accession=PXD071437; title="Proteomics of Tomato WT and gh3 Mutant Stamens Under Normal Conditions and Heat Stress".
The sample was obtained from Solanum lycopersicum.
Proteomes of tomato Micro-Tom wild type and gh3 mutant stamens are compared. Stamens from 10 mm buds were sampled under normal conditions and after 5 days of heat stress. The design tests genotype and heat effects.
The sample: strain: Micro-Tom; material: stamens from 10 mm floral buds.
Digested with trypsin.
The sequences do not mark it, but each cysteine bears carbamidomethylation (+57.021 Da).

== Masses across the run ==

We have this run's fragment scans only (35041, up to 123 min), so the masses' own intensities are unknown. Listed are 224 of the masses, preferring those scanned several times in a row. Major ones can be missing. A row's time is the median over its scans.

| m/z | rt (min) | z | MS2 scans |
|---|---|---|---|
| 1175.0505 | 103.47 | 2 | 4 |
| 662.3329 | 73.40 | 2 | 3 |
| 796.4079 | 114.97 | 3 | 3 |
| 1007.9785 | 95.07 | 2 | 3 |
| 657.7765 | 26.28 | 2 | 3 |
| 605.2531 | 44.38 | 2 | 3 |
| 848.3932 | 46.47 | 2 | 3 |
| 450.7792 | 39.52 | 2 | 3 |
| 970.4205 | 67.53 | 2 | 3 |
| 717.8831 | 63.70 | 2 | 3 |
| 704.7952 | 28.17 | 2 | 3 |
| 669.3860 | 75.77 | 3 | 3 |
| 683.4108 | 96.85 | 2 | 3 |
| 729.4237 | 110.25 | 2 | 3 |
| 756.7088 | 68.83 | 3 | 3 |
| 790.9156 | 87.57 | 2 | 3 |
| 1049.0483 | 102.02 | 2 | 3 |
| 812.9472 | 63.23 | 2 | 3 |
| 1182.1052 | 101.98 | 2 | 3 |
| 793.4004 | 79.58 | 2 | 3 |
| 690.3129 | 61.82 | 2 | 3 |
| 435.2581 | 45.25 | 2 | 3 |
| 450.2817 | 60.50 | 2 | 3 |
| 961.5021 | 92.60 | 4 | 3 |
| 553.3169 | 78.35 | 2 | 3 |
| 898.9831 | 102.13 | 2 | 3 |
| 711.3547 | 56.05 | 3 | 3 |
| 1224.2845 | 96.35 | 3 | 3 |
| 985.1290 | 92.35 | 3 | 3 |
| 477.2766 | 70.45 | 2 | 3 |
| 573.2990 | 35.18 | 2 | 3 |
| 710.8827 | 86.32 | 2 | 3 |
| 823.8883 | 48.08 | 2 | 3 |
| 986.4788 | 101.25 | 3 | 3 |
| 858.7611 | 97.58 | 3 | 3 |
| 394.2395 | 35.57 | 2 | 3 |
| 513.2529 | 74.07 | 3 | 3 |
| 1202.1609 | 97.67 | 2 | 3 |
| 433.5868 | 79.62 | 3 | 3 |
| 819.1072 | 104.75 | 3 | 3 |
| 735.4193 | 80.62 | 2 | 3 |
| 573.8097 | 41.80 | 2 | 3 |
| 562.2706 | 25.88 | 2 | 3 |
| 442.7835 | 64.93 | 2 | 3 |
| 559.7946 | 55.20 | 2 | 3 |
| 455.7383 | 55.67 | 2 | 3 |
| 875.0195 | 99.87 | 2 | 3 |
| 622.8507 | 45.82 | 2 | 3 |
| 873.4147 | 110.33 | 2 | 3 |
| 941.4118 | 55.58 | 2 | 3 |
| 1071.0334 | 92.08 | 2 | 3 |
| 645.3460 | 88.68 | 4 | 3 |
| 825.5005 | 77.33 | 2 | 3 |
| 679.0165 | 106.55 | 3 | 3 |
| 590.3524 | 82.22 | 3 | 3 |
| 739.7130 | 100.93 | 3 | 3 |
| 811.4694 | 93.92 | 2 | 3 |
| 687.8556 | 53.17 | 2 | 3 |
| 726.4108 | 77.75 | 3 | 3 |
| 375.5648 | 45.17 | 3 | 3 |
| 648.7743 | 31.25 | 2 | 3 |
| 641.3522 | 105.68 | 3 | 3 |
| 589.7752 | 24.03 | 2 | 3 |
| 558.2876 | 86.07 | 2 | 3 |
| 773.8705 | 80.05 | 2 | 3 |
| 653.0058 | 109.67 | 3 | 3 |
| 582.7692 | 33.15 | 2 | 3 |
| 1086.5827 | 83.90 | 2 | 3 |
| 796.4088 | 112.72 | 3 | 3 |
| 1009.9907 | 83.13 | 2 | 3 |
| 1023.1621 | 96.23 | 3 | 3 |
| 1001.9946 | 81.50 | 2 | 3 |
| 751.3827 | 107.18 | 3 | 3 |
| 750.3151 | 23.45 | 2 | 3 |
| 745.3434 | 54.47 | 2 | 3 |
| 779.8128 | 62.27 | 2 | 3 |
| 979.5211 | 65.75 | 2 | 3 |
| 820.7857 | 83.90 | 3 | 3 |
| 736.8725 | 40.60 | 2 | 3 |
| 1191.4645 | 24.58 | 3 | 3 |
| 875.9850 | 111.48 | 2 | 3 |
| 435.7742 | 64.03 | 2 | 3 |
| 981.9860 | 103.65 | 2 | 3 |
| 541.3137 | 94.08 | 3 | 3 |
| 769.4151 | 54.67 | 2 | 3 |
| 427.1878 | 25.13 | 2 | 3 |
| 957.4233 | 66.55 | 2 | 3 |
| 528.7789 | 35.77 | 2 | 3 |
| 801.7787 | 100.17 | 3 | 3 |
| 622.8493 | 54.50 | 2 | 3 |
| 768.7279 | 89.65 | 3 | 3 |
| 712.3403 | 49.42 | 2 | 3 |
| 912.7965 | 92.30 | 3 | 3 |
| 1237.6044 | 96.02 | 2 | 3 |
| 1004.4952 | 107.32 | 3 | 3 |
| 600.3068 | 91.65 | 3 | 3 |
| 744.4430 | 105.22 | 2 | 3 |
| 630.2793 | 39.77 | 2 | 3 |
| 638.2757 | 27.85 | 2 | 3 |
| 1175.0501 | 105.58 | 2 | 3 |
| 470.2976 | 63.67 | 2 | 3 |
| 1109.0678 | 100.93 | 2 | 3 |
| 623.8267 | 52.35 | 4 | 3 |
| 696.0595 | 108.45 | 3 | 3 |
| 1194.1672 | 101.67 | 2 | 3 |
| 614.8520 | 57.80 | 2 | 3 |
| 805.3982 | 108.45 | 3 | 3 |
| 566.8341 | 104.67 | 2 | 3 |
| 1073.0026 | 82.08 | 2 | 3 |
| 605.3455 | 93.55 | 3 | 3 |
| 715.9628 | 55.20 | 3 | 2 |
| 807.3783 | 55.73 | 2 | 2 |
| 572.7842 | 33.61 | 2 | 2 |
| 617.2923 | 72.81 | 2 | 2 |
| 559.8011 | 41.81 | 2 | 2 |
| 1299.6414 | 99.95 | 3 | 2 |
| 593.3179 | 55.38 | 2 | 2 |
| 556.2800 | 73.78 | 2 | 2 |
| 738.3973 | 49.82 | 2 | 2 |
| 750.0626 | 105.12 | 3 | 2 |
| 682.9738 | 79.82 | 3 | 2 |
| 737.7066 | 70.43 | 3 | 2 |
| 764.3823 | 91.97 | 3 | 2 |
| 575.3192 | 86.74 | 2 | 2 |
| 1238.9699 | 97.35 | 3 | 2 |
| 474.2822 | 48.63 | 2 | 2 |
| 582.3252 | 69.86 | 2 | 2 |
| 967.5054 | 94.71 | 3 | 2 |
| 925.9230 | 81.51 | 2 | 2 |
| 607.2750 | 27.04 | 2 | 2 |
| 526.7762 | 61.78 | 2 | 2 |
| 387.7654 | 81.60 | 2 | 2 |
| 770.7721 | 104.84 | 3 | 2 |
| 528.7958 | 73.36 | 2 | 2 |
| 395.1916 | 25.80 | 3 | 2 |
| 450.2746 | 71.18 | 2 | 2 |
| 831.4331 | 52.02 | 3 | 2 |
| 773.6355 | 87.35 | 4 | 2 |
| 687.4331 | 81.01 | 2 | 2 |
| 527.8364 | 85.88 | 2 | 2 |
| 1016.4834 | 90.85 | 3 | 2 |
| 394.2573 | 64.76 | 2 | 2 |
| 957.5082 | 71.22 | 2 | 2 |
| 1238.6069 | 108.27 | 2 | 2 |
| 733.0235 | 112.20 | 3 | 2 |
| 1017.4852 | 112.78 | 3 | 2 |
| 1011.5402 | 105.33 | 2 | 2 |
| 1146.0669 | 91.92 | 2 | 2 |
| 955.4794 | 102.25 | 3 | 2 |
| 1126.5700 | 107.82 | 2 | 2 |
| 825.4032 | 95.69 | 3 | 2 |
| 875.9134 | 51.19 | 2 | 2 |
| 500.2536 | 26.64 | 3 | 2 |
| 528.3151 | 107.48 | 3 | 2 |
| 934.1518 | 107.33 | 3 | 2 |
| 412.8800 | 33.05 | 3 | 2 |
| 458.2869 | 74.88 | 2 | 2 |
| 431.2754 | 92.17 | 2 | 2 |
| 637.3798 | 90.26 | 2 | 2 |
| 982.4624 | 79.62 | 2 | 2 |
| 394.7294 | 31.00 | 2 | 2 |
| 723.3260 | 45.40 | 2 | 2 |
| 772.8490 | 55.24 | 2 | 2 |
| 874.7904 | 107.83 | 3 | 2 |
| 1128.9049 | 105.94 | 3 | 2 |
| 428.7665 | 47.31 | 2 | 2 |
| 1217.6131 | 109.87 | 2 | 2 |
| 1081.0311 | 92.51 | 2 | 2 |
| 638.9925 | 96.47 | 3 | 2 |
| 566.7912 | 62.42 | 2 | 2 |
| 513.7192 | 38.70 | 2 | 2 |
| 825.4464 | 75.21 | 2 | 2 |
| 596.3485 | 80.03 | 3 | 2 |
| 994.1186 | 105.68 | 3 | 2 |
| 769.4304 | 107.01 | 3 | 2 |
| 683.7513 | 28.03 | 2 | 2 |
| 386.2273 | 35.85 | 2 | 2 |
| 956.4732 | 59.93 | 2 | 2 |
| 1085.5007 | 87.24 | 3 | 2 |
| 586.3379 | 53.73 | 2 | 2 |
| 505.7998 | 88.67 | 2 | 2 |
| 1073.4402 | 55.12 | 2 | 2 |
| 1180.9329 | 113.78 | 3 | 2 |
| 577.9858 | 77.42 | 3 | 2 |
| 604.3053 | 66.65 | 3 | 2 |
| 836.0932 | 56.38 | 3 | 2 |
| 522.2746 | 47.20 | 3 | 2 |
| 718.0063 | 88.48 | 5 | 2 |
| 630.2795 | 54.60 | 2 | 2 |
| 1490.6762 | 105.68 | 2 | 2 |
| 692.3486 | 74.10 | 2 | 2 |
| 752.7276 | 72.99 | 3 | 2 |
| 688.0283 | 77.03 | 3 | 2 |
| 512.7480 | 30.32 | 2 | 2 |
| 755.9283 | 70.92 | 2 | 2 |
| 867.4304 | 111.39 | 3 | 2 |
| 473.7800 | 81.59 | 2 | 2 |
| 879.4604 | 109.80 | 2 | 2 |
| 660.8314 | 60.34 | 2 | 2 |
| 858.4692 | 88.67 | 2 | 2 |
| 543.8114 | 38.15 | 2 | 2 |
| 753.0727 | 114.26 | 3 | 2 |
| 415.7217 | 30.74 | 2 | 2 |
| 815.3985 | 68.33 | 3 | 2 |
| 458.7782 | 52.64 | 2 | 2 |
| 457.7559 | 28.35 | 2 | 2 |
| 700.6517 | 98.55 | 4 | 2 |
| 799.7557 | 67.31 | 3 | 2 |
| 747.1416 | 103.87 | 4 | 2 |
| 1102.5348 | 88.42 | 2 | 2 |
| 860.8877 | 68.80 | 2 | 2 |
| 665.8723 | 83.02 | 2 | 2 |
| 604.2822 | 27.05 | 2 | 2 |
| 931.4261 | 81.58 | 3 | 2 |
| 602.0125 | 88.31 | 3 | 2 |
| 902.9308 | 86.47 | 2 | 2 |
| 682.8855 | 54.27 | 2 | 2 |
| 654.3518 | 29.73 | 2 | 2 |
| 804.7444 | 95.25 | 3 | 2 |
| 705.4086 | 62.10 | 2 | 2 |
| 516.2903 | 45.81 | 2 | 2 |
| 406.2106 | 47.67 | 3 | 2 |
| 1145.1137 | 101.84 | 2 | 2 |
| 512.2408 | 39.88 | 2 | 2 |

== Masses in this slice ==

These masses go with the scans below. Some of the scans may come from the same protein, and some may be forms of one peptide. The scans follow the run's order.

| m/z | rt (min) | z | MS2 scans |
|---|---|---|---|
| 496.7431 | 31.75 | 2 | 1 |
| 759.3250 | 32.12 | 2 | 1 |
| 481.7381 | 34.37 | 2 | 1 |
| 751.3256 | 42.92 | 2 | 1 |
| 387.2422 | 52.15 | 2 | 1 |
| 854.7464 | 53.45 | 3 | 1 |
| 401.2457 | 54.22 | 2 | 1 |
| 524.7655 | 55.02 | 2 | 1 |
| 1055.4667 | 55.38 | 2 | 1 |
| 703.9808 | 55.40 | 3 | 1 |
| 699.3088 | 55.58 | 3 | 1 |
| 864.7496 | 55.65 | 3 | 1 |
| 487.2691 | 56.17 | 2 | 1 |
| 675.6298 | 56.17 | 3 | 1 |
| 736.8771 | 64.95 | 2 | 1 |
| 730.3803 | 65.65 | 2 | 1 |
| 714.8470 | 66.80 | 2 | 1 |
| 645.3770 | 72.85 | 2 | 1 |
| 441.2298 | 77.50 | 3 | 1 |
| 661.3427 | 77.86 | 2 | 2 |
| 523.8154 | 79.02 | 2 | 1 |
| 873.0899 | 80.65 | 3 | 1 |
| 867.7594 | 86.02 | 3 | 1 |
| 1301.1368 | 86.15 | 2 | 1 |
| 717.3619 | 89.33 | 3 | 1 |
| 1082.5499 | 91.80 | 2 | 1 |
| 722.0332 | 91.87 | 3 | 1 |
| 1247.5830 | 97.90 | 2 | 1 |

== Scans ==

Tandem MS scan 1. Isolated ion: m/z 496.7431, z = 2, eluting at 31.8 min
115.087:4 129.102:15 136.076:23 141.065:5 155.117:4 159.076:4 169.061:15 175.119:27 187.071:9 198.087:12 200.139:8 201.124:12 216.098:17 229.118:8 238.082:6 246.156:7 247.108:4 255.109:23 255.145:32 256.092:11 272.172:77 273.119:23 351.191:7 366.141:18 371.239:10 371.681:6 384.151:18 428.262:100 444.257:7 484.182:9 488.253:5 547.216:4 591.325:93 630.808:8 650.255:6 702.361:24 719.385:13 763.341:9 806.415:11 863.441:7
Shortlist:
  EGSQYGVPR, almost certain
Protein: a variant or close relative of mitogen-activated protein kinase (A0A3Q7GX91)
Ion assignments: 428.262 is y4 | 591.325 is y5 | 272.172 is y2 | 255.145 is y2-NH3 | 175.119 is y1 | 702.361 is y6-NH3 | 255.109 is internal-GSQ-H2O | 136.076 is imm. Y | 273.119 is internal-GSQ | 384.151 is b4-H2O | 216.098 is internal-SQ | 169.061 is b2-H2O | 719.385 is y6 | 198.087 is internal-SQ-H2O | 256.092 is b3-H2O | 806.415 is y7 | 371.239 is y3 | 187.071 is b2 | 863.441 is y8 | 547.216 is b5-H2O | 159.076 is a2

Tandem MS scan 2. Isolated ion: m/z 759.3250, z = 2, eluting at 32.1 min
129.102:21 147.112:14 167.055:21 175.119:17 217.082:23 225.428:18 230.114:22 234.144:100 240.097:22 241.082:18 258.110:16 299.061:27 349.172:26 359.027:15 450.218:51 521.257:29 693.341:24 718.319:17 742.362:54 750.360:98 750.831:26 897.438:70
Shortlist:
  QESEM[Oxidation]FGTAATDSK, almost certain
Protein: mitogen-activated protein kinase (A0A3Q7GX91)
Ion assignments: 234.144 is y2 | 750.360 is y8 | 897.438 is y9 | 450.218 is y4 | 521.257 is y5 | 349.172 is y3 | 693.341 is y7 | 217.082 is internal-ES | 240.097 is b2-H2O | 230.114 is a2 | 129.102 is y1-H2O | 241.082 is b2-NH3 | 258.110 is b2 | 147.112 is y1

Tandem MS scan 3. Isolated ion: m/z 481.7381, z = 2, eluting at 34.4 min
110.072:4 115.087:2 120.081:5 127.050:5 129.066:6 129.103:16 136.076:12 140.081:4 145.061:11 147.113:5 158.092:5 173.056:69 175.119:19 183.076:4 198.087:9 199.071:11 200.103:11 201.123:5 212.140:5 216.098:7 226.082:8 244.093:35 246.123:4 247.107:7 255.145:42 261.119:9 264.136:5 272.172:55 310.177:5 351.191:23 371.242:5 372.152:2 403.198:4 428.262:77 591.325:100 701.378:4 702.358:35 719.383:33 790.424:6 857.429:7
Shortlist:
  DGAQYGVPR, almost certain
Protein: a variant or close relative of mitogen-activated protein kinase (A0A3Q7GX91)
Ion assignments: 591.325 is y5 | 428.262 is y4 | 173.056 is b2 | 272.172 is y2 | 255.145 is y2-NH3 | 702.358 is y6-NH3 | 244.093 is b3 | 719.383 is y6 | 175.119 is y1 | 136.076 is imm. Y | 145.061 is a2 | 200.103 is internal-AQ | 226.082 is b3-H2O | 216.098 is a3 | 790.424 is y7 | 129.066 is internal-GA | 371.242 is y3 | 158.092 is y1-NH3 | 372.152 is b4

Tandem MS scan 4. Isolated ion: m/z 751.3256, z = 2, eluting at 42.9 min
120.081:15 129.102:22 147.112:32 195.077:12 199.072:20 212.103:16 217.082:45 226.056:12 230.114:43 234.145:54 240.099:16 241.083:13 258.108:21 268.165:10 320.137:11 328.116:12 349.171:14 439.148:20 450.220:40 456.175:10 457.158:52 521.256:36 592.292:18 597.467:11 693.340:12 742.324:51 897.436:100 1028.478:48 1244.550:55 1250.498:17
Relative to scan 2, this peptide measures about 16.00 Da lighter. Recurring here: that scan's b2, y1, y2, y3, y4, y5, y7 and y9.
Shortlist:
  QESEMFGTAATDSK, almost certain
Protein: mitogen-activated protein kinase (A0A3Q7GX91)
Ion assignments: 897.436 is y9 | 1244.550 is y12 | 234.145 is y2 | 457.158 is b4-NH3 | 742.324 is parent-H2O 2+ | 1028.478 is y10 | 217.082 is internal-ES | 230.114 is a2 | 450.220 is y4 | 521.256 is y5 | 147.112 is y1 | 129.102 is y1-H2O | 258.108 is b2 | 199.072 is internal-ES-H2O | 592.292 is y6 | 1250.498 is b12-H2O | 240.099 is b2-H2O | 120.081 is imm. F | 349.171 is y3 | 241.083 is b2-NH3 | 693.340 is y7 | 328.116 is b3-NH3 | 456.175 is b4-H2O

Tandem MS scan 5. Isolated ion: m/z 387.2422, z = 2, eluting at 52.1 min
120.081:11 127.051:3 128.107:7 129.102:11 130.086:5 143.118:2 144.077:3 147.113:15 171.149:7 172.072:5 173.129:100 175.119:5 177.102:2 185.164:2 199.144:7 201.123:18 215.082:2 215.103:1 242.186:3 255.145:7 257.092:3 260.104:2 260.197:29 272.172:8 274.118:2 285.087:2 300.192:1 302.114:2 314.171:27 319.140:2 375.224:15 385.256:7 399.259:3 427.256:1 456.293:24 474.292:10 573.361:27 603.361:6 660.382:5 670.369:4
Shortlist:
  SIVVDLK, almost certain
Protein: mitogen-activated protein kinase (A0A3Q7GX91)
Ion assignments: 173.129 is a2 | 260.197 is y2 | 314.171 is internal-VVD | 573.361 is y5 | 201.123 is b2 | 147.113 is y1 | 375.224 is y3 | 129.102 is y1-H2O | 474.292 is y4 | 171.149 is internal-VV-CO | 199.144 is internal-VV | 130.086 is y1-NH3 | 242.186 is y2-H2O | 399.259 is b4 | 427.256 is internal-IVVD | 215.103 is internal-VD | 300.192 is b3
Likely interfering peptide: NGFALPR, charge 2, m/z 387.72; its peaks: 172.072 is b2 | 175.119 is y1 | 272.172 is y2 | 319.140 is b3 | 385.256 is y3 | 456.293 is y4 | 603.361 is y5 | 660.382 is y6

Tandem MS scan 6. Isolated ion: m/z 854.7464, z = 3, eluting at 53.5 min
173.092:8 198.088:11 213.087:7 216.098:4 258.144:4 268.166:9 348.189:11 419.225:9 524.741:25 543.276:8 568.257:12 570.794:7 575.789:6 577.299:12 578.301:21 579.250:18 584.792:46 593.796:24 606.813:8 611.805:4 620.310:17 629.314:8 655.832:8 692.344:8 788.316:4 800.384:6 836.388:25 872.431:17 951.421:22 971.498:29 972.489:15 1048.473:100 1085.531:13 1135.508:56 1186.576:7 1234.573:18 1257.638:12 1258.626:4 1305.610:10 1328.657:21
Shortlist:
  ATLAGHTGYVNTAAVSPDGSLCASGGK, almost certain
Protein: a variant or close relative of mitogen-activated protein kinase (A0A3Q7GX91)
Ion assignments: 1048.473 is y11 | 1135.508 is y12 | 584.792 is b12-H2O 2+ | 971.498 is b10 | 524.741 is y11 2+ | 836.388 is y9 | 593.796 is b12 2+ | 951.421 is y10 | 1328.657 is b14 | 1234.573 is y13 | 579.250 is y6 | 620.310 is b13-H2O 2+ | 872.431 is b9 | 1085.531 is b11 | 568.257 is y12 2+ | 1257.638 is b13 | 198.088 is internal-NT-H2O | 348.189 is y4 | 1305.610 is y14 | 419.225 is y5 | 268.166 is b3-H2O | 543.276 is b11 2+ | 173.092 is b2 | 629.314 is b13 2+ | 692.344 is y7 | 655.832 is b14-H2O 2+ | 213.087 is internal-PD | 1186.576 is b12 | 216.098 is internal-NT | 258.144 is internal-AVS

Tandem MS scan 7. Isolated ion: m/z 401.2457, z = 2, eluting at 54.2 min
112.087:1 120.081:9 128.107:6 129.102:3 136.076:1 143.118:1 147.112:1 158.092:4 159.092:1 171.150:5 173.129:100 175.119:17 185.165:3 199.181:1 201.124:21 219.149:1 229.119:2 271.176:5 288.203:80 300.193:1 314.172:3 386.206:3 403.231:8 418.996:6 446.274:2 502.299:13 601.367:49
Shortlist:
  SIVVDLR, almost certain
Protein: a variant or close relative of mitogen-activated protein kinase (A0A3Q7GX91)
Ion assignments: 173.129 is a2 | 288.203 is y2 | 601.367 is y5 | 201.124 is b2 | 175.119 is y1 | 502.299 is y4 | 403.231 is y3 | 271.176 is y2-NH3 | 158.092 is y1-NH3 | 314.172 is internal-VVD | 386.206 is y3-NH3 | 229.119 is internal-DL | 112.087 is imm. R-NH3 | 300.193 is b3

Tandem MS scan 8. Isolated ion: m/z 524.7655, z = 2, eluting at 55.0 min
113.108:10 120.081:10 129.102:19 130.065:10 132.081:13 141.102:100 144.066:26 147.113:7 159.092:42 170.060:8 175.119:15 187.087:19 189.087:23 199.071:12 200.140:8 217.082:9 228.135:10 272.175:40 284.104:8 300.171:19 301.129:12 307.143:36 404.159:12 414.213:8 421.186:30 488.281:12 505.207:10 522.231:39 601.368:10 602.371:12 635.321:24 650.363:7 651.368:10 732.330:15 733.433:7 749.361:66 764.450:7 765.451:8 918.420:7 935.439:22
Shortlist:
  IWNLTNCK, almost certain
Protein: mitogen-activated protein kinase (A0A3Q7GX91)
Ion assignments: 749.361 is y6 | 159.092 is imm. W | 272.175 is a2 | 522.231 is y4 | 307.143 is y2 | 421.186 is y3 | 635.321 is y5 | 935.439 is y7 | 300.171 is b2 | 129.102 is y1-H2O | 732.330 is y6-NH3 | 404.159 is y3-NH3 | 301.129 is internal-WN | 228.135 is internal-NL | 505.207 is y4-NH3 | 200.140 is internal-NL-CO | 414.213 is b3 | 918.420 is y7-NH3 | 147.113 is y1

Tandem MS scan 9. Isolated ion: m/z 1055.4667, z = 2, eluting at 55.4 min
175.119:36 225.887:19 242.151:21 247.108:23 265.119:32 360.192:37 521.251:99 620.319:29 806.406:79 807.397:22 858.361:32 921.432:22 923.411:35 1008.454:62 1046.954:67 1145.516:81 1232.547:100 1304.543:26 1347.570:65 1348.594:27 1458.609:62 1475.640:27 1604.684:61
Shortlist:
  YTIQEQDSHSDWVSCVR, almost certain
Protein: mitogen-activated protein kinase (A0A3Q7GX91)
Ion assignments: 1232.547 is y10 | 521.251 is y4 | 1145.516 is y9 | 806.406 is y6 | 1046.954 is parent-NH3 2+ | 1347.570 is y11 | 1008.454 is y8 | 1458.609 is y12-NH3 | 1604.684 is y13 | 360.192 is b3-H2O | 175.119 is y1 | 923.411 is y15 2+ | 265.119 is b2 | 858.361 is y14-NH3 2+ | 620.319 is y5 | 1475.640 is y12 | 1304.543 is b11 | 247.108 is b2-H2O | 921.432 is y7 | 242.151 is internal-IQ

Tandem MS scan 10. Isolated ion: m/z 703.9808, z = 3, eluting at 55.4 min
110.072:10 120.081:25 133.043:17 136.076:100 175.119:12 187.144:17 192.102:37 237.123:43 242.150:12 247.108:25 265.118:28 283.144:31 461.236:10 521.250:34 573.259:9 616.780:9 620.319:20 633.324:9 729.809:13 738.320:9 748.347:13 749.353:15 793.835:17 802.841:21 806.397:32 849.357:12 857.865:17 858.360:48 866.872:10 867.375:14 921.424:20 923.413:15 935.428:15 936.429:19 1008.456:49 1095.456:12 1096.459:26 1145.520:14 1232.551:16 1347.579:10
Same neutral mass as scan 9, in a different charge state and at about the same time. Shared peaks include that scan's y5, y6, y7, y8, y9, y10, y11 and y15 2+.
Shortlist:
  YTIQEQDSHSDWVSCVR, almost certain
Protein: mitogen-activated protein kinase (A0A3Q7GX91)
Ion assignments: 136.076 is imm. Y | 1008.456 is y8 | 858.360 is y14-NH3 2+ | 237.123 is a2 | 521.250 is y4 | 806.397 is y6 | 265.118 is b2 | 247.108 is b2-H2O | 802.841 is y13 2+ | 921.424 is y7 | 620.319 is y5 | 857.865 is y14-H2O 2+ | 133.043 is imm. C(cam) | 793.835 is y13-H2O 2+ | 1232.551 is y10 | 923.413 is y15 2+ | 1145.520 is y9 | 867.375 is y14 2+ M+1 | 729.809 is y12-NH3 2+ | 175.119 is y1 | 242.150 is internal-IQ | 1347.579 is y11 | 866.872 is y14 2+ | 110.072 is imm. H | 573.259 is y9 2+ | 616.780 is y10 2+ | 738.320 is y12 2+

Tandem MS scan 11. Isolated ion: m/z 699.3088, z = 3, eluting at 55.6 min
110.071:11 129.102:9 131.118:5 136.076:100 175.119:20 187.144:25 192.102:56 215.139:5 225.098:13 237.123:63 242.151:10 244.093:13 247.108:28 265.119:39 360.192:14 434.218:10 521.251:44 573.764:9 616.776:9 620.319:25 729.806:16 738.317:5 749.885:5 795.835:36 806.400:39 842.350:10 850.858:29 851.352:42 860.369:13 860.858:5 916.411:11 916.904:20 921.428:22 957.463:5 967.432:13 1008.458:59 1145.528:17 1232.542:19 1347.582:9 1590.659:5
Shortlist:
  YTIQDQDSHSDWVSCVR, almost certain
Protein: a variant or close relative of mitogen-activated protein kinase (A0A3Q7GX91)
Ion assignments: 136.076 is imm. Y | 237.123 is a2 | 1008.458 is y8 | 521.251 is y4 | 851.352 is y14-NH3 2+ | 806.400 is y6 | 265.119 is b2 | 795.835 is y13 2+ | 850.858 is y14-H2O 2+ | 247.108 is b2-H2O | 620.319 is y5 | 187.144 is internal-TI-CO | 921.428 is y7 | 916.904 is y15 2+ M+1 | 175.119 is y1 | 1232.542 is y10 | 1145.528 is y9 | 729.806 is b12-H2O 2+ | 360.192 is b3-H2O | 225.098 is internal-SH | 244.093 is internal-QD | 916.411 is y15 2+ | 110.071 is imm. H | 434.218 is y3 | 242.151 is internal-IQ | 1347.582 is y11 | 616.776 is y10 2+ | 215.139 is internal-TI | 1590.659 is y13 | 738.317 is y12 2+

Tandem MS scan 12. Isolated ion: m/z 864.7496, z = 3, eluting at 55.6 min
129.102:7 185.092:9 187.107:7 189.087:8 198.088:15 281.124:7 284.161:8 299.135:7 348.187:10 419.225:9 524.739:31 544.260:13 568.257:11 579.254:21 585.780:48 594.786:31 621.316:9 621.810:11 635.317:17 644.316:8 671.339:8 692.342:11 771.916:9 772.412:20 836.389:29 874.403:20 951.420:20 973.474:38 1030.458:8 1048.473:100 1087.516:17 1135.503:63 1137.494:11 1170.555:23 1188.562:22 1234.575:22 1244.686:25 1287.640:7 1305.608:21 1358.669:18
Shortlist:
  STLAGHSGYVNTVAVSPDGSLCASGGK, almost certain
Protein: mitogen-activated protein kinase (A0A3Q7GX91)
Ion assignments: 1048.473 is y11 | 1135.503 is y12 | 585.780 is b12-H2O 2+ | 973.474 is b10 | 594.786 is b12 2+ | 524.739 is y11 2+ | 836.389 is y9 | 1170.555 is b12-H2O | 1234.575 is y13 | 1188.562 is b12 | 1305.608 is y14 | 579.254 is y6 | 874.403 is b9 | 951.420 is y10 | 1358.669 is b14 | 635.317 is b13-H2O 2+ | 1087.516 is b11 | 544.260 is b11 2+ | 568.257 is y12 2+ | 692.342 is y7 | 348.187 is y4 | 419.225 is y5 | 185.092 is internal-SP | 1030.458 is y11-H2O | 189.087 is b2 | 644.316 is b13 2+ | 284.161 is b3-H2O | 1287.640 is b13 | 129.102 is y1-H2O | 281.124 is y6-H2O 2+ | 187.107 is y2-NH3

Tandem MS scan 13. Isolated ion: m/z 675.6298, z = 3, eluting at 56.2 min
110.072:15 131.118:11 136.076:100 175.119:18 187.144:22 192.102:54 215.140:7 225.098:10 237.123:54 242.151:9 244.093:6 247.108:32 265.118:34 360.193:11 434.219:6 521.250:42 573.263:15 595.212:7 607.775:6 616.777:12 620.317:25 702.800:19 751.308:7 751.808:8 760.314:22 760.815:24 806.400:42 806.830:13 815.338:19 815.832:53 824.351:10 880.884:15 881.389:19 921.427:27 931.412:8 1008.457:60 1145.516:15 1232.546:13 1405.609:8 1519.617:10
Shortlist:
  YTIQDGDSHSDWVSCVR, almost certain
Protein: a variant or close relative of mitogen-activated protein kinase (A0A3Q7GX91)
Ion assignments: 136.076 is imm. Y | 1008.457 is y8 | 237.123 is a2 | 815.832 is y14-NH3 2+ | 806.400 is y6 | 521.250 is y4 | 265.118 is b2 | 247.108 is b2-H2O | 921.427 is y7 | 620.317 is y5 | 760.815 is y13 2+ M+1 | 760.314 is y13 2+ | 187.144 is internal-TI-CO | 702.800 is y12 2+ | 881.389 is y15 2+ M+1 | 815.338 is y14-H2O 2+ | 175.119 is y1 | 110.072 is imm. H | 1145.516 is y9 | 880.884 is y15 2+ | 573.263 is y9 2+ | 1232.546 is y10 | 616.777 is y10 2+ | 360.193 is b3-H2O | 1519.617 is y13 | 824.351 is y14 2+ | 225.098 is internal-SH | 242.151 is internal-IQ | 751.808 is y13-NH3 2+ | 931.412 is y16 2+ | 215.140 is internal-TI | 751.308 is y13-H2O 2+ | 607.775 is y10-H2O 2+ | 244.093 is internal-QD | 434.219 is y3

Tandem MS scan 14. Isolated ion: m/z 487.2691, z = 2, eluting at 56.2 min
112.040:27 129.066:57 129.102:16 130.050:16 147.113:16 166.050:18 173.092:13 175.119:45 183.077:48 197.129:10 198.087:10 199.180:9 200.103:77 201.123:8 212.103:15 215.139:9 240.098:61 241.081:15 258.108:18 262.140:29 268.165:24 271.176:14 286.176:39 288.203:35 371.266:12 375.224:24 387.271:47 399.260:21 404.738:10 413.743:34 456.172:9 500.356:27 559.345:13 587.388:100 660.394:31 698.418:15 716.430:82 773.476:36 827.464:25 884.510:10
Shortlist:
  [Acetyl]-SQESLVLR, almost certain
Protein: mitogen-activated protein kinase (A0A3Q7GX91)
Ion assignments: 587.388 is y5 | 716.430 is y6 | 240.098 is b2-H2O | 387.271 is y3 | 175.119 is y1 | 288.203 is y2 | 413.743 is y7-H2O 2+ | 500.356 is y4 | 827.464 is y7-NH3 | 258.108 is b2 | 130.050 is b1 | 698.418 is y6-H2O | 241.081 is b2-NH3 | 271.176 is y2-NH3 | 456.172 is b4-H2O | 201.123 is internal-SL
Likely interfering peptide: AQITALIDK, charge 2, m/z 486.79; its peaks: 147.113 is y1 | 200.103 is b2 | 262.140 is y2 | 375.224 is y3 | 559.345 is y5 | 660.394 is y6 | 773.476 is y7

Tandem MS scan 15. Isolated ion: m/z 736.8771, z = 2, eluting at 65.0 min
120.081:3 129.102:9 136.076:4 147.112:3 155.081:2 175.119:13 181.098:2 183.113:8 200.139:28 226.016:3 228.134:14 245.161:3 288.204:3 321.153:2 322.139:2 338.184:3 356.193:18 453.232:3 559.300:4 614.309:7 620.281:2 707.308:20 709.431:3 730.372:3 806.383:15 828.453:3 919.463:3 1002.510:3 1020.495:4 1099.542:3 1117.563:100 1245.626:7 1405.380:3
Shortlist:
  NLQPTIVSGSWDR, almost certain
Protein: mitogen-activated protein kinase (A0A3Q7GX91)
Ion assignments: 1117.563 is y10 | 200.139 is a2 | 707.308 is y6 | 356.193 is b3 | 806.383 is y7 | 228.134 is b2 | 175.119 is y1 | 1245.626 is y11 | 614.309 is y11-H2O 2+ | 1020.495 is y9 | 1002.510 is y9-H2O | 1099.542 is y10-H2O | 919.463 is y8 | 338.184 is b3-H2O | 620.281 is y5

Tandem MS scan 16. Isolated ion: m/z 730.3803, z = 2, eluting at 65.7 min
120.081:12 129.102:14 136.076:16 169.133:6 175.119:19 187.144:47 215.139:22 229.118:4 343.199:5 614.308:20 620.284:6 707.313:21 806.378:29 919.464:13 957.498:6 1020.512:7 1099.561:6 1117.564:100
Shortlist:
  TLQPTIVSGSWDR, almost certain
Protein: a variant or close relative of mitogen-activated protein kinase (A0A3Q7GX91)
Ion assignments: 1117.564 is y10 | 187.144 is a2 | 806.378 is y7 | 215.139 is b2 | 707.313 is y6 | 614.308 is y11-H2O 2+ | 175.119 is y1 | 919.464 is y8 | 1020.512 is y9 | 620.284 is y5 | 1099.561 is y10-H2O | 343.199 is b3

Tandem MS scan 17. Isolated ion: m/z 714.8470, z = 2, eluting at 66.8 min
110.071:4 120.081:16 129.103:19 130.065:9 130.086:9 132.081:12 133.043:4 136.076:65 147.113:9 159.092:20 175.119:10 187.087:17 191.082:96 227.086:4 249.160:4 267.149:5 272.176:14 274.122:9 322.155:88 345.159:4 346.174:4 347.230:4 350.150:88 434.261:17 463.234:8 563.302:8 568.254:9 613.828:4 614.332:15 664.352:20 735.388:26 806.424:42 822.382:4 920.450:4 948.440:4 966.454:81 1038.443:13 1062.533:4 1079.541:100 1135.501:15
Shortlist:
  YWLCAATESSIK, almost certain
Protein: mitogen-activated protein kinase (A0A3Q7GX91)
Ion assignments: 1079.541 is y10 | 350.150 is b2 | 322.155 is a2 | 966.454 is y9 | 136.076 is imm. Y | 806.424 is y8 | 735.388 is y7 | 159.092 is imm. W | 664.352 is y6 | 129.103 is y1-H2O | 434.261 is y4 | 147.113 is y1 | 274.122 is internal-LC | 130.086 is y1-NH3 | 563.302 is y5 | 463.234 is b3 | 347.230 is y3 | 948.440 is y9-H2O | 133.043 is imm. C(cam) | 345.159 is internal-LCA

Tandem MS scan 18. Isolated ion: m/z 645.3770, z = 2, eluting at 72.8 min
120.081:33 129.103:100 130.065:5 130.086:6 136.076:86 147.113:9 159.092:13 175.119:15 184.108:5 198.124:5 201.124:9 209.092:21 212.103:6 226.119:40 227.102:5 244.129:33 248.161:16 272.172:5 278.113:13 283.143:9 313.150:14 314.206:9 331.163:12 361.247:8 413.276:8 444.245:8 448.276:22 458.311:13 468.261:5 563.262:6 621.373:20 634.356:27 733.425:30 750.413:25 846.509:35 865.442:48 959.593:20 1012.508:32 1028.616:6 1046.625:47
Shortlist:
  DKSIIVWSLTK, almost certain
Protein: mitogen-activated protein kinase (A0A3Q7GX91)
Ion assignments: 129.103 is y1-H2O | 1046.625 is y9 | 226.119 is b2-H2O | 846.509 is y7 | 244.129 is b2 | 733.425 is y6 | 634.356 is y5 | 448.276 is y4 | 959.593 is y8 | 248.161 is y2 | 313.150 is b3-H2O | 159.092 is imm. W | 331.163 is b3 | 147.113 is y1 | 314.206 is internal-SII | 201.124 is internal-SI | 361.247 is y3 | 444.245 is b4 | 413.276 is internal-SIIV | 1028.616 is y9-H2O | 130.086 is y1-NH3 | 227.102 is b2-NH3
Likely interfering peptide: GGYFDEYGIIR, charge 2, m/z 645.31; its peaks: 175.119 is y1 | 278.113 is b3 | 458.311 is y4 | 621.373 is y5 | 750.413 is y6 | 865.442 is y7 | 1012.508 is y8

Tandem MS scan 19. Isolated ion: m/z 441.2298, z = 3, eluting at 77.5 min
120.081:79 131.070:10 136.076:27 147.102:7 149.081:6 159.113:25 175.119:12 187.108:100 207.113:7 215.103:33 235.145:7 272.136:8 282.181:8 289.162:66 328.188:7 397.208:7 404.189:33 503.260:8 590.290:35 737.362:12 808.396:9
Shortlist:
  DVLSVAFSVDNR, almost certain
Protein: mitogen-activated protein kinase (A0A3Q7GX91)
Ion assignments: 187.108 is a2 | 120.081 is imm. F | 289.162 is y2 | 590.290 is y5 | 215.103 is b2 | 404.189 is y3 | 737.362 is y6 | 175.119 is y1 | 808.396 is y7 | 503.260 is y4 | 272.136 is y2-NH3 | 328.188 is b3 | 397.208 is b4-H2O

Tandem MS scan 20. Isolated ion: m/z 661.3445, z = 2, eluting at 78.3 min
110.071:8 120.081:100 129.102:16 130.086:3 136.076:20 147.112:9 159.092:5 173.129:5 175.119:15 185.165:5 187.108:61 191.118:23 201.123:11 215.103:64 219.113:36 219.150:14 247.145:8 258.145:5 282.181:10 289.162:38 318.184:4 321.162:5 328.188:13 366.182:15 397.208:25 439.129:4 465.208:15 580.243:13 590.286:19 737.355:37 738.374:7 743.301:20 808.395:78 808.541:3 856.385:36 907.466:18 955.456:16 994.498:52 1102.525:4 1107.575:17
The same neutral mass as scan 19, in a different charge state. The peaks in common include that scan's b2, b3, y1, y2, y5, y6 and y7.
Shortlist:
  DVLSVAFSVDNR, highly likely
Protein: mitogen-activated protein kinase (A0A3Q7GX91)
Ion assignments: 120.081 is imm. F | 808.395 is y7 | 215.103 is b2 | 187.108 is a2 | 994.498 is y9 | 289.162 is y2 | 737.355 is y6 | 397.208 is b4-H2O | 590.286 is y5 | 907.466 is y8 | 1107.575 is y10 | 175.119 is y1 | 328.188 is b3 | 201.123 is internal-LS | 258.145 is internal-SVA | 173.129 is internal-LS-CO
Likely interfering peptide: FAFVLYDCASK, charge 2, m/z 660.82; its peaks: 147.112 is y1 | 219.113 is b2 | 366.182 is b3 | 580.243 is y5 | 743.301 is y6 | 856.385 is y7 | 955.456 is y8 | 1102.525 is y9

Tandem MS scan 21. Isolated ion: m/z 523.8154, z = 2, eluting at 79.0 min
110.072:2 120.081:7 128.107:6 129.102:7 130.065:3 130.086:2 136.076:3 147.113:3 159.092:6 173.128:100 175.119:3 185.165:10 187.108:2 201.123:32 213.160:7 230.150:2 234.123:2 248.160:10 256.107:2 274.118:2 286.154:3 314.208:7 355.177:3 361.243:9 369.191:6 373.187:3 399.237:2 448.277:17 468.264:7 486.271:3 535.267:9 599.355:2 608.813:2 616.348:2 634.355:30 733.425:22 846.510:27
Compared with scan 18, this peptide measures about 243.12 Da lighter. The peaks in common include scan 18's y1, y2, y3, y4, y5, y6 and y7. Shifted by that mass: scan 18's b4 to 201.123 (b2 here).
Shortlist:
  SIIVWSLTK, almost certain
Protein: mitogen-activated protein kinase (A0A3Q7GX91)
Ion assignments: 173.128 is a2 | 201.123 is b2 | 634.355 is y5 | 846.510 is y7 | 733.425 is y6 | 448.277 is y4 | 185.165 is internal-IV-CO | 248.160 is y2 | 361.243 is y3 | 314.208 is b3 | 129.102 is y1-H2O | 213.160 is internal-IV | 159.092 is imm. W | 486.271 is internal-IVWS | 286.154 is internal-VW | 355.177 is internal-VWS-H2O | 147.113 is y1 | 373.187 is internal-VWS | 130.086 is y1-NH3 | 230.150 is y2-H2O | 256.107 is internal-WS-H2O | 274.118 is internal-WS | 616.348 is y5-H2O | 599.355 is b5 | 399.237 is internal-IVW

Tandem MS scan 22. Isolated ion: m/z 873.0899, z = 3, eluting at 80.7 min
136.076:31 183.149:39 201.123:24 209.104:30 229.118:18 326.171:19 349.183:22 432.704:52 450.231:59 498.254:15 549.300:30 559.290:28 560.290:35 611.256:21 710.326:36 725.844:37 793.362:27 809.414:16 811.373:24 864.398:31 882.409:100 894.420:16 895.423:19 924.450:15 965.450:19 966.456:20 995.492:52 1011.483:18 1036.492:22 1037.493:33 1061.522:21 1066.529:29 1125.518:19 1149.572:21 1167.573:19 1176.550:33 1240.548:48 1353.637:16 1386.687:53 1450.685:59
Shortlist:
  AHTDWVTAIATPIDNSDM[Oxidation]IVTSSR, almost certain
Protein: mitogen-activated protein kinase (A0A3Q7GX91)
Ion assignments: 882.409 is b8 | 1450.685 is y13 | 450.231 is y4 | 1386.687 is y13-CH4SO | 995.492 is b9 | 432.704 is b8-H2O 2+ | 1240.548 is y11 | 725.844 is y13 2+ | 710.326 is b6 | 1176.550 is y11-CH4SO | 864.398 is b8-H2O | 549.300 is y5 | 209.104 is b2 | 1066.529 is b10 | 793.362 is b7-H2O | 201.123 is internal-VT | 811.373 is b7 | 349.183 is y3 | 611.256 is b5 | 1061.522 is y10-CH4SO | 1149.572 is b11-H2O | 1167.573 is b11 | 326.171 is internal-PID | 895.423 is y17-NH3 2+ | 1125.518 is y10 | 229.118 is internal-ID | 1011.483 is y9 | 1353.637 is y12 | 809.414 is y7 | 498.254 is b9 2+ | 924.450 is y8

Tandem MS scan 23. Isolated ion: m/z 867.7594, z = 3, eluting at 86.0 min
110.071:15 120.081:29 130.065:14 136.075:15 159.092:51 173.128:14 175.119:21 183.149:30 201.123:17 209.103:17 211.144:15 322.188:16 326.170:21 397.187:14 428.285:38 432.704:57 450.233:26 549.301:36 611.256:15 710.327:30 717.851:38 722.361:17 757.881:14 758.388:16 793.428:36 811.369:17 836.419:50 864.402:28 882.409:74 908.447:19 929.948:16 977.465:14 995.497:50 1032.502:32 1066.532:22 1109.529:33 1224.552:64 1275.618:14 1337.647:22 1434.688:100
Relative to scan 22, the neutral mass is about 15.99 Da lighter. Shared peaks include that scan's b5, b6, b7, b8, b9, b10, y4 and y5. Shifted by that mass: scan 22's y7 to 793.428, y8 to 908.447, y10 to 1109.529, y11 to 1224.552, y12 to 1337.647.
Shortlist:
  AHTDWVTAIATPIDNSDMIVTSSR, almost certain
Protein: mitogen-activated protein kinase (A0A3Q7GX91)
Ion assignments: 1434.688 is y13 | 882.409 is b8 | 1224.552 is y11 | 432.704 is b8-H2O 2+ | 159.092 is imm. W | 995.497 is b9 | 717.851 is y13 2+ | 549.301 is y5 | 793.428 is y7 | 1109.529 is y10 | 710.327 is b6 | 183.149 is internal-PI-CO | 864.402 is b8-H2O | 450.233 is y4 | 1066.532 is b10 | 1337.647 is y12 | 175.119 is y1 | 326.170 is internal-PID | 908.447 is y8 | 209.103 is b2 | 201.123 is internal-VT | 811.369 is b7 | 211.144 is internal-PI | 110.071 is imm. H | 611.256 is b5 | 397.187 is b7-H2O 2+ | 173.128 is internal-VT-CO

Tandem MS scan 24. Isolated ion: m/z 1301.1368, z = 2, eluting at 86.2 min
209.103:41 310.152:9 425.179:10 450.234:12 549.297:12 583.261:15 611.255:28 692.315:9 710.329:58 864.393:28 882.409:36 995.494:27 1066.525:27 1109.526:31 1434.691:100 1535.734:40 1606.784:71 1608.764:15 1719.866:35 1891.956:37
The same neutral mass as scan 23, at another charge and at about the same time. Shared peaks include that scan's b6, b8, b9, b10, y4, y5, y10 and y13.
Shortlist:
  AHTDWVTAIATPIDNSDMIVTSSR, almost certain
Protein: mitogen-activated protein kinase (A0A3Q7GX91)
Ion assignments: 1434.691 is y13 | 1606.784 is b15 | 710.329 is b6 | 209.103 is b2 | 1535.734 is y14 | 1891.956 is y18 | 882.409 is b8 | 1719.866 is y16 | 1109.526 is y10 | 611.255 is b5 | 864.393 is b8-H2O | 995.494 is b9 | 1066.525 is b10 | 583.261 is a5 | 549.297 is y5 | 450.234 is y4 | 425.179 is b4 | 692.315 is b6-H2O | 310.152 is b3

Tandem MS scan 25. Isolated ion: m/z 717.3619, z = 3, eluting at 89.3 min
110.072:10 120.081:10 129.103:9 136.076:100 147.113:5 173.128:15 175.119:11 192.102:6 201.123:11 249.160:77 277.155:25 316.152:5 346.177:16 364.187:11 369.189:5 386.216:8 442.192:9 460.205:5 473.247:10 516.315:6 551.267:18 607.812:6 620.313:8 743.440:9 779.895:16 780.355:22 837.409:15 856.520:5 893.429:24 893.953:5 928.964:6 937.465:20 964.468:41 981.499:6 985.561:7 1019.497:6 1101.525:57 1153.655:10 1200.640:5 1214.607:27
Shortlist:
  LYSLDSGSIIHALCFSPNR, almost certain
Protein: a variant or close relative of mitogen-activated protein kinase (A0A3Q7GX91)
Ion assignments: 136.076 is imm. Y | 249.160 is a2 | 1101.525 is y9 | 964.468 is y8 | 1214.607 is y10 | 277.155 is b2 | 893.429 is y7 | 937.465 is y17 2+ | 551.267 is y9 2+ | 779.895 is y14 2+ | 346.177 is b3-H2O | 173.128 is internal-SL-CO | 837.409 is y15 2+ | 201.123 is internal-SL | 175.119 is y1 | 364.187 is b3 | 473.247 is y4 | 110.072 is imm. H | 120.081 is imm. F | 620.313 is y5 | 386.216 is y3 | 607.812 is y10 2+ | 893.953 is y16 2+ | 316.152 is internal-SLD | 369.189 is y3-NH3

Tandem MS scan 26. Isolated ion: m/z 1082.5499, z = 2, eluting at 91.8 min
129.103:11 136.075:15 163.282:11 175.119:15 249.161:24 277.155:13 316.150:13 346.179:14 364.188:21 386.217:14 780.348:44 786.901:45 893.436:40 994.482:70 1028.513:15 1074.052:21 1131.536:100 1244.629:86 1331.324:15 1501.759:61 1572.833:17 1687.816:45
Shortlist:
  LYSLDAGSIIHTLCFSPNR, almost certain
Protein: mitogen-activated protein kinase (A0A3Q7GX91)
Ion assignments: 1131.536 is y9 | 1244.629 is y10 | 994.482 is y8 | 1501.759 is y13 | 1687.816 is y15 | 786.901 is y14 2+ | 780.348 is y6 | 893.436 is y7 | 249.161 is a2 | 364.188 is b3 | 175.119 is y1 | 136.075 is imm. Y | 386.217 is y3 | 346.179 is b3-H2O | 316.150 is internal-SLD | 277.155 is b2

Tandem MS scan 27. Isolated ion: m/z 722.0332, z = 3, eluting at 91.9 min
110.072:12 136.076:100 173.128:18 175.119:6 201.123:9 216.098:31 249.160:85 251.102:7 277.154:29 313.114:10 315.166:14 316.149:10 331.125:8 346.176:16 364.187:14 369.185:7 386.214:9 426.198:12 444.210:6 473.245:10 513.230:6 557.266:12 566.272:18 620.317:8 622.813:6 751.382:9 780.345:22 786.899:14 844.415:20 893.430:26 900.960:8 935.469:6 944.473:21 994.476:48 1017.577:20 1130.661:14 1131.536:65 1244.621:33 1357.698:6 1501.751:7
Same neutral mass as scan 26, in a different charge state and at about the same time. Recurring here: scan 26's y3, y6, y7, y8, y9, y10, y13 and y14 2+.
Shortlist:
  LYSLDAGSIIHTLCFSPNR, almost certain
Protein: mitogen-activated protein kinase (A0A3Q7GX91)
Ion assignments: 136.076 is imm. Y | 249.160 is a2 | 1131.536 is y9 | 994.476 is y8 | 1244.621 is y10 | 216.098 is internal-AGS | 277.154 is b2 | 893.430 is y7 | 780.345 is y6 | 944.473 is y17 2+ | 844.415 is y15 2+ | 173.128 is internal-SL-CO | 566.272 is y9 2+ | 346.176 is b3-H2O | 786.899 is y14 2+ | 364.187 is b3 | 557.266 is y9-H2O 2+ | 110.072 is imm. H | 473.245 is y4 | 316.149 is internal-SLD | 386.214 is y3 | 201.123 is internal-SL | 751.382 is y13 2+ | 620.317 is y5 | 331.125 is internal-DAGS | 900.960 is y16 2+ | 369.185 is y3-NH3 | 251.102 is internal-YS | 1501.751 is y13 | 622.813 is y10 2+ | 935.469 is y17-H2O 2+ | 1357.698 is y11 | 175.119 is y1

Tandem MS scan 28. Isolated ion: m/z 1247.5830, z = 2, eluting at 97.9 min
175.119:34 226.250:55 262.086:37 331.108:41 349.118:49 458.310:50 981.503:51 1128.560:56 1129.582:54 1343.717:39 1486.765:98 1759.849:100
Shortlist:
  CTSLSWSADGSTLFSGYTDGLIR, highly likely
Protein: mitogen-activated protein kinase (A0A3Q7GX91)
Ion assignments: 1759.849 is y17 | 1486.765 is y14 | 981.503 is y9 | 458.310 is y4 | 349.118 is b3 | 331.108 is b3-H2O | 262.086 is b2 | 175.119 is y1

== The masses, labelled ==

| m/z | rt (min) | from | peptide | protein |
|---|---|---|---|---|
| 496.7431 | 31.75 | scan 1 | EGSQYGVPR | a variant or close relative of mitogen-activated protein kinase (A0A3Q7GX91) |
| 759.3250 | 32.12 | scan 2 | QESEM[Oxidation]FGTAATDSK | mitogen-activated protein kinase (A0A3Q7GX91) |
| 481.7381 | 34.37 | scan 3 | DGAQYGVPR | a variant or close relative of mitogen-activated protein kinase (A0A3Q7GX91) |
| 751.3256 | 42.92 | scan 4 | QESEMFGTAATDSK | mitogen-activated protein kinase (A0A3Q7GX91) |
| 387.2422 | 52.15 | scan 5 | SIVVDLK | mitogen-activated protein kinase (A0A3Q7GX91) |
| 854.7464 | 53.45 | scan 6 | ATLAGHTGYVNTAAVSPDGSLCASGGK | a variant or close relative of mitogen-activated protein kinase (A0A3Q7GX91) |
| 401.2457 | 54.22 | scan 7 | SIVVDLR | a variant or close relative of mitogen-activated protein kinase (A0A3Q7GX91) |
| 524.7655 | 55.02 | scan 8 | IWNLTNCK | mitogen-activated protein kinase (A0A3Q7GX91) |
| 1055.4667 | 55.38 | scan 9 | YTIQEQDSHSDWVSCVR | mitogen-activated protein kinase (A0A3Q7GX91) |
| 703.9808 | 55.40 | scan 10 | YTIQEQDSHSDWVSCVR | mitogen-activated protein kinase (A0A3Q7GX91) |
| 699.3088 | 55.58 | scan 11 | YTIQDQDSHSDWVSCVR | a variant or close relative of mitogen-activated protein kinase (A0A3Q7GX91) |
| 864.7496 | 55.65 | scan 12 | STLAGHSGYVNTVAVSPDGSLCASGGK | mitogen-activated protein kinase (A0A3Q7GX91) |
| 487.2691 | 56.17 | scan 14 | [Acetyl]-SQESLVLR | mitogen-activated protein kinase (A0A3Q7GX91) |
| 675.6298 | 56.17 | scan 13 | YTIQDGDSHSDWVSCVR | a variant or close relative of mitogen-activated protein kinase (A0A3Q7GX91) |
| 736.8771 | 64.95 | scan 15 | NLQPTIVSGSWDR | mitogen-activated protein kinase (A0A3Q7GX91) |
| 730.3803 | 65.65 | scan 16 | TLQPTIVSGSWDR | a variant or close relative of mitogen-activated protein kinase (A0A3Q7GX91) |
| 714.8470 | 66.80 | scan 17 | YWLCAATESSIK | mitogen-activated protein kinase (A0A3Q7GX91) |
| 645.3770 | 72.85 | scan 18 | DKSIIVWSLTK | mitogen-activated protein kinase (A0A3Q7GX91) |
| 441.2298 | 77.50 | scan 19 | DVLSVAFSVDNR | mitogen-activated protein kinase (A0A3Q7GX91) |
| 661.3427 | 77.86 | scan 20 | DVLSVAFSVDNR | mitogen-activated protein kinase (A0A3Q7GX91) |
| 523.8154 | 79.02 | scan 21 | SIIVWSLTK | mitogen-activated protein kinase (A0A3Q7GX91) |
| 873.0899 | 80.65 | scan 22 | AHTDWVTAIATPIDNSDM[Oxidation]IVTSSR | mitogen-activated protein kinase (A0A3Q7GX91) |
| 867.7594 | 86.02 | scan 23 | AHTDWVTAIATPIDNSDMIVTSSR | mitogen-activated protein kinase (A0A3Q7GX91) |
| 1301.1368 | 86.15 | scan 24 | AHTDWVTAIATPIDNSDMIVTSSR | mitogen-activated protein kinase (A0A3Q7GX91) |
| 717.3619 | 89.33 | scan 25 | LYSLDSGSIIHALCFSPNR | a variant or close relative of mitogen-activated protein kinase (A0A3Q7GX91) |
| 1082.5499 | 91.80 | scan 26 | LYSLDAGSIIHTLCFSPNR | mitogen-activated protein kinase (A0A3Q7GX91) |
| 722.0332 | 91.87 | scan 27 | LYSLDAGSIIHTLCFSPNR | mitogen-activated protein kinase (A0A3Q7GX91) |
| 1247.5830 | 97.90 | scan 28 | CTSLSWSADGSTLFSGYTDGLIR | mitogen-activated protein kinase (A0A3Q7GX91) |

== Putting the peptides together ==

- Scans 1, 2, 3, 4, 5, 6, 7, 8, 9, 10, 11, 12, 13, 14, 15, 16, 17, 18, 19, 20, 21, 22, 23, 24, 25, 26, 27 and 28: 22 peptides of mitogen-activated protein kinase (A0A3Q7GX91) or of its close relatives.